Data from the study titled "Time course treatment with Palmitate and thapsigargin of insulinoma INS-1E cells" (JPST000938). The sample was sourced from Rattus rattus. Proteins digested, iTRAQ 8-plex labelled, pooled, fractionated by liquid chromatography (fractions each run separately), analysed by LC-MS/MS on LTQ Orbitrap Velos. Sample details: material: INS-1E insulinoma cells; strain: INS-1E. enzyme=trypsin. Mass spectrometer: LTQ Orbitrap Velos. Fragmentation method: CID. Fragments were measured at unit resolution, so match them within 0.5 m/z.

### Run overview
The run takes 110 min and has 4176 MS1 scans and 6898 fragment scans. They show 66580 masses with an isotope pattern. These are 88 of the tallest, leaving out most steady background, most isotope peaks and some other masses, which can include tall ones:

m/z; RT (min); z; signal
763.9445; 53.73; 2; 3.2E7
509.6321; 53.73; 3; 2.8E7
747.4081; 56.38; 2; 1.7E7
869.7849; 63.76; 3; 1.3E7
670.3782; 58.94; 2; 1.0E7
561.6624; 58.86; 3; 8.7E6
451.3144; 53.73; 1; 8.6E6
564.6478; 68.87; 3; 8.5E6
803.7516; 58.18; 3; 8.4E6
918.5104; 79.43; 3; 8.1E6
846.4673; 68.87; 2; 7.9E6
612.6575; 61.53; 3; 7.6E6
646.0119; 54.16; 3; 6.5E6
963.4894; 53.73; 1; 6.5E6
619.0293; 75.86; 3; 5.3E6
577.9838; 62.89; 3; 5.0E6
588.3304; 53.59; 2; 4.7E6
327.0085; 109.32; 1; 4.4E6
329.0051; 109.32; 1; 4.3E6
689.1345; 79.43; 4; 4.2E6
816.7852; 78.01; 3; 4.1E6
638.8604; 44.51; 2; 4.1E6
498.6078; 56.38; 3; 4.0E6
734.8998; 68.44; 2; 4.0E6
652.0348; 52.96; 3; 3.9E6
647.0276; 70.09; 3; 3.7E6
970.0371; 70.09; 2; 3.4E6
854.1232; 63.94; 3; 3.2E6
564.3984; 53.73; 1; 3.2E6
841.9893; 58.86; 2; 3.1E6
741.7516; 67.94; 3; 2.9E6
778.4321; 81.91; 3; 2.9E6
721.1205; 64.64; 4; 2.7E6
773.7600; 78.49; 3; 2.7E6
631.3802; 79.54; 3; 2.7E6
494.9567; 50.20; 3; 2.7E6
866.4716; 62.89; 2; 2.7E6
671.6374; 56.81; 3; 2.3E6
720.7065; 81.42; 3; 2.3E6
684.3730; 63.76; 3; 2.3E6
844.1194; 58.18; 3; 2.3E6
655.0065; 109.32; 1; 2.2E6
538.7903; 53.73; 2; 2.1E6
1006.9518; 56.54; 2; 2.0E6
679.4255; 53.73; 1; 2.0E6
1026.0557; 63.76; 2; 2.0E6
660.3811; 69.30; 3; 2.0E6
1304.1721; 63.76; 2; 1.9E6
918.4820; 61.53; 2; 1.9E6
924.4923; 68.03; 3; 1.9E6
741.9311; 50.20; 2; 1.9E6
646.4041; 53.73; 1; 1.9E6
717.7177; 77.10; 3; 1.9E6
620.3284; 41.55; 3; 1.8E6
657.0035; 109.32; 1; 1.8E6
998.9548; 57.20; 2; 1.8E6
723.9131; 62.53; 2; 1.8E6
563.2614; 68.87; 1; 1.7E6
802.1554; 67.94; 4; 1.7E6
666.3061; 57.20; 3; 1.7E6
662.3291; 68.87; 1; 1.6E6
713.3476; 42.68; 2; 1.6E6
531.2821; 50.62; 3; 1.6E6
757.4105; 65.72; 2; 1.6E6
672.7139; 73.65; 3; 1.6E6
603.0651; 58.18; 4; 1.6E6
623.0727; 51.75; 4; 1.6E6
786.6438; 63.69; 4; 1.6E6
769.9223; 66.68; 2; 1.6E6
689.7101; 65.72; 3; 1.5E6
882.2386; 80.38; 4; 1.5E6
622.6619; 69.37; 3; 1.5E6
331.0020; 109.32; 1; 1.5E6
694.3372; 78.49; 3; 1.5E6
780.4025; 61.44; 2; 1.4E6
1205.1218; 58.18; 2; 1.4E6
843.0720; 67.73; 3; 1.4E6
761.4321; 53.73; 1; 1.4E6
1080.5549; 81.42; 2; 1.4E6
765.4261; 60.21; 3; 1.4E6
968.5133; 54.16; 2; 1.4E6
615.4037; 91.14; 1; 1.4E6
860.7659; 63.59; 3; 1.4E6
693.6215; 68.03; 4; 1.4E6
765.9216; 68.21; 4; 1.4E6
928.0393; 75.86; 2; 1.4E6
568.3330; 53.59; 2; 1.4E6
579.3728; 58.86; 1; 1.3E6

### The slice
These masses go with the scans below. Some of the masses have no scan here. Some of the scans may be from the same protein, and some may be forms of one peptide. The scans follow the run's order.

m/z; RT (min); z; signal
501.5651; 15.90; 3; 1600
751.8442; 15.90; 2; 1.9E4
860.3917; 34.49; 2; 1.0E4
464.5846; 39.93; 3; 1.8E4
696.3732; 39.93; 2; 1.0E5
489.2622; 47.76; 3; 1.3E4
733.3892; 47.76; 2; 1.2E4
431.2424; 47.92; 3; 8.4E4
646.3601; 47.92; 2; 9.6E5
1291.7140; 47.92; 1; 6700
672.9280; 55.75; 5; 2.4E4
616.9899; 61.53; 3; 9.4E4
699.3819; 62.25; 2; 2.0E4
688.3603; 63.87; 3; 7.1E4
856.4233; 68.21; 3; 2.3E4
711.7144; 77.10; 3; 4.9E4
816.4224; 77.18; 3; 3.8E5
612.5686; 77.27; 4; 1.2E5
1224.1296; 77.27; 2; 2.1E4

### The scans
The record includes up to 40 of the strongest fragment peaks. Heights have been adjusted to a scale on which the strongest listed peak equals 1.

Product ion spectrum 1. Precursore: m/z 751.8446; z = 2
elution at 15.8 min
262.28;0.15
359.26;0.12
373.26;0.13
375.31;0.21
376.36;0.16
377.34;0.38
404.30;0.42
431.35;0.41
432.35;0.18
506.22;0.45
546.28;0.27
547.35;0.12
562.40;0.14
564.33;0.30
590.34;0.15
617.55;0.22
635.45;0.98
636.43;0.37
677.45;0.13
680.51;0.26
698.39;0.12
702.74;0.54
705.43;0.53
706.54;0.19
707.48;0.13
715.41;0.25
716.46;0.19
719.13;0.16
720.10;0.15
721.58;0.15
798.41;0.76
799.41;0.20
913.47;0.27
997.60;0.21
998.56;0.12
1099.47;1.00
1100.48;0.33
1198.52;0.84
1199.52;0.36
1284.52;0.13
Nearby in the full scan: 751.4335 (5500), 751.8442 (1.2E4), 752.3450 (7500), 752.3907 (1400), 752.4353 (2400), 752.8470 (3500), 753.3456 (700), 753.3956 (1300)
ID: [iTRAQ8plex]-VGEDYEGGGC[Carbamidomethyl]R
Assignment confidence: very strong, 99%
Source protein: Procollagen-lysine,2-oxoglutarate 5-dioxygenase 1 (Plod1, Q63321, Rattus norvegicus)
Ions assigned: y5 = 506.22 | y6 = 635.45 | y7 = 798.41 | y8 = 913.47 | y10 = 1099.47 | b1 = 404.30 | b3 = 590.34 | b4 = 705.43 | b6 = 997.60 | y3-NH3 = 375.31 | y4-H2O = 431.35 | a3 = 562.40 | a4 = 677.45 | y6 iso1 = 636.43 | b4 iso1 = 706.54 | y7 iso1 = 799.41 | b6 iso1 = 998.56 | y10 iso1 = 1100.48

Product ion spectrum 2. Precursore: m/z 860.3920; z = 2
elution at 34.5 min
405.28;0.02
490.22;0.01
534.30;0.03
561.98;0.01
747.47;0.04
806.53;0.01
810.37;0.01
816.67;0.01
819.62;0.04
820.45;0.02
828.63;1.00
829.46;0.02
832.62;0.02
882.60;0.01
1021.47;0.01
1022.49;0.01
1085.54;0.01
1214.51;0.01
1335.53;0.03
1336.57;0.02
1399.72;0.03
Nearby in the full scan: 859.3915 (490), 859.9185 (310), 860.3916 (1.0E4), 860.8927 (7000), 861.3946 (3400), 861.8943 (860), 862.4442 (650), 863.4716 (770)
ID: [iTRAQ8plex]-GGAEQFM[Dioxidation]EETER
Assignment confidence: weak, 40%
Other contenders: another sequence or form, weak, 60%
Source protein: T-complex protein 1 subunit eta (Cct7, A0A8I6AR12, Rattus norvegicus), if the peptide is right
Ions assigned: y3 = 405.28 | y4 = 534.30 | b5 = 747.47 | b10-NH3 = 1399.72

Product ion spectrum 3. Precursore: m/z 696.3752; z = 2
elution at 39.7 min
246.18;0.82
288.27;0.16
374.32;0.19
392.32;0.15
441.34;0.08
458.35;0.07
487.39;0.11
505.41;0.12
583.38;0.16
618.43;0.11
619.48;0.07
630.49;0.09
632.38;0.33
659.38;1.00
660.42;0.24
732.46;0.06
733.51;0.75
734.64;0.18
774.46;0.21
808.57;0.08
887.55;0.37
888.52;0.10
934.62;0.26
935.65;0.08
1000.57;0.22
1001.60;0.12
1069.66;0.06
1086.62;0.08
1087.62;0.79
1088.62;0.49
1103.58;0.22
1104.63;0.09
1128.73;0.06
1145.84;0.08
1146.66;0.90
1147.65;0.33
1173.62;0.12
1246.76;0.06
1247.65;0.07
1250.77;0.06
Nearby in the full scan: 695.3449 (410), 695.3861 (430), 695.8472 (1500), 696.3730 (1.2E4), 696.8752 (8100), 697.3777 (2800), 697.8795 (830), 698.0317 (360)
ID: [iTRAQ8plex]-SILDSNPDAR
Assignment confidence: very strong, 99%
Source protein: MTOR-associated protein MEAK7 (Meak7, A0ABK0LQB5, Rattus norvegicus)
Ions assigned: y2 = 246.18 | y4 = 458.35 | y6 = 659.38 | y7 = 774.46 | y8 = 887.55 | y9 = 1000.57 | b1 = 392.32 | b2 = 505.41 | b3 = 618.43 | b4 = 733.51 | b6 = 934.62 | b8 = 1146.66 | y4-NH3 = 441.34 | b2-H2O = 487.39 | b8-H2O = 1128.73 | y6 iso1 = 660.42 | b4 iso1 = 734.64 | y8 iso1 = 888.52 | b6 iso1 = 935.65 | y9 iso1 = 1001.60 | b8 iso1 = 1147.65

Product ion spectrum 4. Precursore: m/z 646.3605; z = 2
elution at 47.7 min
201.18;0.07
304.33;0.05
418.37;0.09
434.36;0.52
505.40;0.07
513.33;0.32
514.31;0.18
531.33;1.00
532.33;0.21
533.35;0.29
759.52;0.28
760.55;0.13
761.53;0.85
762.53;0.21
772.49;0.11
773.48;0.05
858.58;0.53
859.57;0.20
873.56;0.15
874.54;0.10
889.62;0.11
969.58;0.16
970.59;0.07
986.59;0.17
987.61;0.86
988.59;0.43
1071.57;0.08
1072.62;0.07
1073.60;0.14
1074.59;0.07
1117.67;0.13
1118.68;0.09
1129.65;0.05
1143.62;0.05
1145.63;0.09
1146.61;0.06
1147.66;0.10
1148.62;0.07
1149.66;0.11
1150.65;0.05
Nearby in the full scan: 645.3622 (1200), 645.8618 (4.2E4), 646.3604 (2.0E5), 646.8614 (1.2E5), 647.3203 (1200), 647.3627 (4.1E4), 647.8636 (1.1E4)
ID: [iTRAQ8plex]-EVLDQVER
Assignment confidence: very strong, 98%
Source protein: Proto-oncogene tyrosine-protein kinase Src (Src, Q9WUD9, Rattus norvegicus)
Ions assigned: y2 = 304.33 | y4 = 531.33 | y6 = 759.52 | y7 = 858.58 | b1 = 434.36 | b2 = 533.35 | b4 = 761.53 | b5 = 889.62 | b7 = 1117.67 | a2 = 505.40 | y4 iso1 = 532.33 | y6 iso1 = 760.55 | b4 iso1 = 762.53 | y7 iso1 = 859.57 | b7 iso1 = 1118.68

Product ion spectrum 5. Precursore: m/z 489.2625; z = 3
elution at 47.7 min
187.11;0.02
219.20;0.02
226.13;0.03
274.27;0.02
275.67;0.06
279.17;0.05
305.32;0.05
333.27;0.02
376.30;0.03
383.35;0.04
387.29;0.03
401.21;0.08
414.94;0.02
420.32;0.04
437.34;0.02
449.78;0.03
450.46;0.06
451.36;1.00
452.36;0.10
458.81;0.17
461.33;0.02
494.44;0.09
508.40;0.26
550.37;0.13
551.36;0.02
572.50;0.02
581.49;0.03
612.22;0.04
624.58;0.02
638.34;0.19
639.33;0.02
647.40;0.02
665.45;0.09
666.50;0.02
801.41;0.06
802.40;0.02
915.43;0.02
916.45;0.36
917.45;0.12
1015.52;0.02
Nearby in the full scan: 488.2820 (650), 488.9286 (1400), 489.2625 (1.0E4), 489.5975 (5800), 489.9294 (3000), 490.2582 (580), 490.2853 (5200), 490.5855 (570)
ID: [iTRAQ8plex]-MDDSYVK[iTRAQ8plex]
Assignment confidence: strong, 90%
Source protein: Fibromodulin (Fmod, A0ABK0LC61, Rattus norvegicus)
Ions assigned: y1 = 451.36 | y1++ = 226.13 | y2 = 550.37 | y2++ = 275.67 | y4++ = 401.21 | y5 = 915.43 | b5 = 916.45 | b6 = 1015.52 | b6++ = 508.40 | a3 = 638.34 | y1 iso1 = 452.36 | b5 iso1 = 917.45

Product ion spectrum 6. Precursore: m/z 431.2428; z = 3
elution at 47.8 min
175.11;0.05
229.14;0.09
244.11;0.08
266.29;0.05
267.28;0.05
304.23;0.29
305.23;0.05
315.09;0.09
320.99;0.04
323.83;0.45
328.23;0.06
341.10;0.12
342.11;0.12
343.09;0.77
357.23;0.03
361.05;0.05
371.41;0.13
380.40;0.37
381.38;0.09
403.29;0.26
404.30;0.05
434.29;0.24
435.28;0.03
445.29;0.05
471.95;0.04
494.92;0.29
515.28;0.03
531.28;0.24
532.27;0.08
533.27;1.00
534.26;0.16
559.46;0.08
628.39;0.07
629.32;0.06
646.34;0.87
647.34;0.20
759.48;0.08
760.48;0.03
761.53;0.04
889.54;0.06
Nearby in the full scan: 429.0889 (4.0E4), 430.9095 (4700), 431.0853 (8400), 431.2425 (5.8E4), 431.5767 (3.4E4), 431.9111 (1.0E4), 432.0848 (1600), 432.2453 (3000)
The same neutral mass as scan 4, at another charge and at about the same time. The peaks in common include scan 4's b1, b2, b4, b5, y2, y4 and y6.
ID: [iTRAQ8plex]-EVLDQVER
Assignment confidence: very strong, 99%
Source protein: Proto-oncogene tyrosine-protein kinase Src (Src, Q9WUD9, Rattus norvegicus)
Ions assigned: y1 = 175.11 | y2 = 304.23 | y3 = 403.29 | y4 = 531.28 | y4++ = 266.29 | y5 = 646.34 | y5++ = 323.83 | y6 = 759.48 | y6++ = 380.40 | b1 = 434.29 | b2 = 533.27 | b4 = 761.53 | b5 = 889.54 | b5++ = 445.29 | b6++ = 494.92 | b7++ = 559.46 | y6-H2O++ = 371.41 | b2-H2O = 515.28 | y3 iso1 = 404.30 | b1 iso1 = 435.28 | y4 iso1 = 532.27 | b2 iso1 = 534.26 | y5 iso1 = 647.34 | y6 iso1 = 760.48

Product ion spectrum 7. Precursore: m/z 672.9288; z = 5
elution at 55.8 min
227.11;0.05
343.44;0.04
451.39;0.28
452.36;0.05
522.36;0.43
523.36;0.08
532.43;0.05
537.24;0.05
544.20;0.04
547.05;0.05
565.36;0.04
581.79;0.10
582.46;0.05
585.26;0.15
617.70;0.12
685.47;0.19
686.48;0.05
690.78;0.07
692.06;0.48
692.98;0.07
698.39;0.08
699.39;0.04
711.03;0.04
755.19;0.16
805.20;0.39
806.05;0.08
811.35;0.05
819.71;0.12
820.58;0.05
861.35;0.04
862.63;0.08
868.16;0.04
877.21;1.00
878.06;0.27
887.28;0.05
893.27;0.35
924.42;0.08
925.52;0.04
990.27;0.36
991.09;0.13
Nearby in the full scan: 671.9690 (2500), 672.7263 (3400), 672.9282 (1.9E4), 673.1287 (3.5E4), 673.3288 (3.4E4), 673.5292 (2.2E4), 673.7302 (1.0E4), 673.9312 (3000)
ID: [iTRAQ8plex]-QREPTM[Oxidation]VW[Dioxidation]QEDPEPEDENLYAK[iTRAQ8plex]
Assignment confidence: moderate, 75%
Other contenders: [iTRAQ8plex]-QREP[Oxidation]TMVW[Dioxidation]QEDPEPEDENLYAK[iTRAQ8plex], very weak, 15%
Too few site-determining ions to place the modification firmly.
Source protein: NADH dehydrogenase [ubiquinone] 1 beta subcomplex subunit 11, mitochondrial (Ndufb11, A6JZT7, Rattus norvegicus)
Ions assigned (best match): y1 = 451.39 | y2 = 522.36 | y3 = 685.47 | y3++ = 343.44 | y9++ = 692.06 | y11++ = 805.20 | y12++ = 862.63 | b6++ = 532.43 | b7++ = 581.79 | b9++ = 755.19 | b10++ = 819.71 | b11++ = 877.21 | b13++ = 990.27 | y1 iso1 = 452.36 | y2 iso1 = 523.36 | y3 iso1 = 686.48

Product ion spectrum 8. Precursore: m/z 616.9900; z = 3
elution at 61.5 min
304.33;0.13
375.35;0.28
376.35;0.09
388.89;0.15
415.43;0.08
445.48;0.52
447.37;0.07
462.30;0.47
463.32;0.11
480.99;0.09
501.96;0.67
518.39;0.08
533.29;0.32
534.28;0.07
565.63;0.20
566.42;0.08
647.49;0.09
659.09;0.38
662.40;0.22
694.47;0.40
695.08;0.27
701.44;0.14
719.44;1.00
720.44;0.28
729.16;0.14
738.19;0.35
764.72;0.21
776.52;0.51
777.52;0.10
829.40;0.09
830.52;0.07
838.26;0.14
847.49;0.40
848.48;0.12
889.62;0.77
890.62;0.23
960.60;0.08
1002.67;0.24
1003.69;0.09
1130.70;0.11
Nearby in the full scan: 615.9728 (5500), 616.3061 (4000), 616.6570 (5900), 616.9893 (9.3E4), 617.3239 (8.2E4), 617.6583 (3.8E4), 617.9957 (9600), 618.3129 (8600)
ID: [iTRAQ8plex]-AAAEELLQGEASAER
Assignment confidence: very strong, 99%
Source protein: Tubulin-specific chaperone C (Tbcc, M0R7S2, Rattus norvegicus)
Ions assigned: y2 = 304.33 | y3 = 375.35 | y4 = 462.30 | y5 = 533.29 | y6 = 662.40 | y7 = 719.44 | y8 = 847.49 | y9 = 960.60 | y9++ = 480.99 | b2 = 447.37 | b3 = 518.39 | b4 = 647.49 | b5 = 776.52 | b5++ = 388.89 | b6 = 889.62 | b6++ = 445.48 | b7 = 1002.67 | b7++ = 501.96 | b8 = 1130.70 | b10++ = 659.09 | b11++ = 694.47 | b12++ = 738.19 | b14++ = 838.26 | y8-H2O++ = 415.43 | b13-H2O++ = 764.72 | b12-H2O++ or y14-NH3++ = 729.16 | y4 iso1 = 463.32 | y5 iso1 = 534.28 | y7 iso1 = 720.44 | b5 iso1 = 777.52 | y8 iso1 = 848.48 | b6 iso1 = 890.62 | b7 iso1 = 1003.69

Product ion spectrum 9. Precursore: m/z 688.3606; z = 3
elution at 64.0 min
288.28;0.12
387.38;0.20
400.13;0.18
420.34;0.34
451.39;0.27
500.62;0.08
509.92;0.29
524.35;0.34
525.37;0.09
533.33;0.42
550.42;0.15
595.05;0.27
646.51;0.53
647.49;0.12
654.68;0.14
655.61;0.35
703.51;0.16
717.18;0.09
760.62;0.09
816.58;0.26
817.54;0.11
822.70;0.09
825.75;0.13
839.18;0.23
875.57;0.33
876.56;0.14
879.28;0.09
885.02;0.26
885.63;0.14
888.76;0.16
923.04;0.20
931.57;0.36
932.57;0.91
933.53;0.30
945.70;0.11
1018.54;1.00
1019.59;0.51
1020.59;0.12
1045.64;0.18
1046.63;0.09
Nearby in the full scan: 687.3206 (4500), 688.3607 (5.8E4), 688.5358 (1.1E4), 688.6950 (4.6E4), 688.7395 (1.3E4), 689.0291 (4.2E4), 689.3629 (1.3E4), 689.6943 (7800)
ID: [iTRAQ8plex]-DILGGN[Deamidated]GISDEYHVIR
Assignment confidence: very strong, 98%
Source protein: Glutaryl-CoA dehydrogenase, mitochondrial (Gcdh, A6IY64, Rattus norvegicus)
Ions assigned: y2 = 288.28 | y3 = 387.38 | y4 = 524.35 | y6 = 816.58 | y7 = 931.57 | y8 = 1018.54 | y8++ = 509.92 | y10++ = 595.05 | y15++ = 822.70 | b1 = 420.34 | b2 = 533.33 | b3 = 646.51 | b4 = 703.51 | b5 = 760.62 | b6 = 875.57 | b7 = 932.57 | b8 = 1045.64 | b13++ = 839.18 | b14++ = 888.76 | y4 iso1 = 525.37 | b3 iso1 = 647.49 | y6 iso1 = 817.54 | b6 iso1 = 876.56 | b7 iso1 = 933.53 | y8 iso1 = 1019.59 | b8 iso1 = 1046.63

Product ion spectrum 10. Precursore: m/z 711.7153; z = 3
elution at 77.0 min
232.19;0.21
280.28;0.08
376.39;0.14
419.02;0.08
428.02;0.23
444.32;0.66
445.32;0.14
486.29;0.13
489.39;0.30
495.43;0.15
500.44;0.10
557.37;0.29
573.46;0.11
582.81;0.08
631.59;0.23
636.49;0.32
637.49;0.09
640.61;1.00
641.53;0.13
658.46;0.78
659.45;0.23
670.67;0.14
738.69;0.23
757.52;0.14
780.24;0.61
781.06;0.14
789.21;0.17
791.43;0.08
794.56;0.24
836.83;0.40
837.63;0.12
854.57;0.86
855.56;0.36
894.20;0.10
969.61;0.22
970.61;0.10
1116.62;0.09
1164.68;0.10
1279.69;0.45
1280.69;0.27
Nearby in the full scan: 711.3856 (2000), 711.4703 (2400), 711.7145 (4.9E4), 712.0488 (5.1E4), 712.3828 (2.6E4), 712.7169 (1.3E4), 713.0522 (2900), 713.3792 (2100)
ID: [iTRAQ8plex]-AIFASGS[Dehydrated]PFDPVTLPDGR
Assignment confidence: moderate, 75%
Other contenders: [iTRAQ8plex]-AIFAS[Dehydrated]GSPFDPVTLPDGR, very weak, 10%; another sequence or form, very weak, 15%
Too few site-determining ions to place the modification firmly.
Source protein: NADP-dependent malic enzyme (Me1, P13697, Rattus norvegicus)
Ions assigned (best match): y2 = 232.19 | y4 = 444.32 | y5 = 557.37 | y6 = 658.46 | y7 = 757.52 | y8 = 854.57 | y8++ = 428.02 | y9 = 969.61 | y10 = 1116.62 | y13++ = 670.67 | b1 = 376.39 | b2 = 489.39 | b3 = 636.49 | b5 = 794.56 | b9 = 1164.68 | b9++ = 582.81 | b10 = 1279.69 | b10++ = 640.61 | b12++ = 738.69 | b13++ = 789.21 | b15++ = 894.20 | y8-H2O++ = 419.02 | b10-H2O++ = 631.59 | b13-H2O++ = 780.24 | b14-H2O++ = 836.83 | y4 iso1 = 445.32 | b3 iso1 = 637.49 | y6 iso1 = 659.45 | y8 iso1 = 855.56 | y9 iso1 = 970.61 | b10 iso1 = 1280.69

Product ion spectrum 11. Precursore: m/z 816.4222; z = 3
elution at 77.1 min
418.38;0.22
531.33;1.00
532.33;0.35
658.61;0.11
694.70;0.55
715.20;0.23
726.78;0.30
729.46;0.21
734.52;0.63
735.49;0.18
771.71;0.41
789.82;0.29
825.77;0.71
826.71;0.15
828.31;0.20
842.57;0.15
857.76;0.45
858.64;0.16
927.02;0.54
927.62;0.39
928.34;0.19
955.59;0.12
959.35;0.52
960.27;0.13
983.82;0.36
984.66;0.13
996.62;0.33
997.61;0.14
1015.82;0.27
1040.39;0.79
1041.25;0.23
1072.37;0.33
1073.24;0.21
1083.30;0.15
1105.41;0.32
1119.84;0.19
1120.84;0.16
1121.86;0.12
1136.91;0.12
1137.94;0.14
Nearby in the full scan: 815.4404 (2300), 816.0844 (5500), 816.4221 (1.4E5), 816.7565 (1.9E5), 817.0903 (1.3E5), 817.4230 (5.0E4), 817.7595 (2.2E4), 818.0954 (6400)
ID: [iTRAQ8plex]-LNSDFDRYLLLM[Oxidation]DLQDR
Assignment confidence: very strong, 99%
Source protein: NADP-dependent malic enzyme (Me1, P13697, Rattus norvegicus)
Ions assigned: y4 = 531.33 | y11++ = 726.78 | y13++ = 857.76 | b4 = 734.52 | b6 = 996.62 | b8++ = 658.61 | b9++ = 715.20 | b10++ = 771.71 | b11++ = 828.31 | b13++ = 959.35 | b1 or y3 = 418.38 | b14++ or y16++ = 1015.82 | y4 iso1 = 532.33 | b4 iso1 = 735.49 | b6 iso1 = 997.61

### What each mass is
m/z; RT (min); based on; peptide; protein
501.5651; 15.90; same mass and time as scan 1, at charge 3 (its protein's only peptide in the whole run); [iTRAQ8plex]-VGEDYEGGGC[Carbamidomethyl]R; Plod1 (rests on one peptide)
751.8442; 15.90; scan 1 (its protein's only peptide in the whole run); [iTRAQ8plex]-VGEDYEGGGC[Carbamidomethyl]R; Plod1 (rests on one peptide)
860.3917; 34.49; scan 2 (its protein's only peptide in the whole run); [iTRAQ8plex]-GGAEQFM[Dioxidation]EETER (only a guess); Cct7, if the peptide is right (rests on one peptide)
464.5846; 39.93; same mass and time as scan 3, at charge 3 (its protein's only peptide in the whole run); [iTRAQ8plex]-SILDSNPDAR; Meak7 (rests on one peptide)
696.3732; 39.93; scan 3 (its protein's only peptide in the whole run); [iTRAQ8plex]-SILDSNPDAR; Meak7 (rests on one peptide)
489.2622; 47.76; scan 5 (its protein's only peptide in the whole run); [iTRAQ8plex]-MDDSYVK[iTRAQ8plex]; Fmod (rests on one peptide)
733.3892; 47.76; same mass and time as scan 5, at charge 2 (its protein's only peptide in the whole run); [iTRAQ8plex]-MDDSYVK[iTRAQ8plex]; Fmod (rests on one peptide)
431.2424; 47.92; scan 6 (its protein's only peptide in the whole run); [iTRAQ8plex]-EVLDQVER; Src (rests on one peptide)
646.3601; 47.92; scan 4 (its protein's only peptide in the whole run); [iTRAQ8plex]-EVLDQVER; Src (rests on one peptide)
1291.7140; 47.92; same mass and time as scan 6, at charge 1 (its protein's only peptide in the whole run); [iTRAQ8plex]-EVLDQVER; Src (rests on one peptide)
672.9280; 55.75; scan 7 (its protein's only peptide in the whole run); [iTRAQ8plex]-QREPTM[Oxidation]VW[Dioxidation]QEDPEPEDENLYAK[iTRAQ8plex] (site uncertain); Ndufb11 (rests on one peptide)
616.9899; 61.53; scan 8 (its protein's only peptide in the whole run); [iTRAQ8plex]-AAAEELLQGEASAER; Tbcc (rests on one peptide)
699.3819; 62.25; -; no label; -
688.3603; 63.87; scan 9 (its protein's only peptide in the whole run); [iTRAQ8plex]-DILGGN[Deamidated]GISDEYHVIR; Gcdh (rests on one peptide)
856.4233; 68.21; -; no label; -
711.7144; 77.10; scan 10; [iTRAQ8plex]-AIFASGS[Dehydrated]PFDPVTLPDGR (site uncertain); Me1
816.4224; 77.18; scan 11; [iTRAQ8plex]-LNSDFDRYLLLM[Oxidation]DLQDR; Me1
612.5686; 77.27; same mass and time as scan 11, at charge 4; [iTRAQ8plex]-LNSDFDRYLLLM[Oxidation]DLQDR; Me1
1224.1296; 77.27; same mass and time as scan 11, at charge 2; [iTRAQ8plex]-LNSDFDRYLLLM[Oxidation]DLQDR; Me1

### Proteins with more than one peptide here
- Scans 10 and 11: 2 peptides of NADP-dependent malic enzyme (Me1, P13697, Rattus norvegicus). These scans cover residues 65-81 and 428-445 of its 572 residues.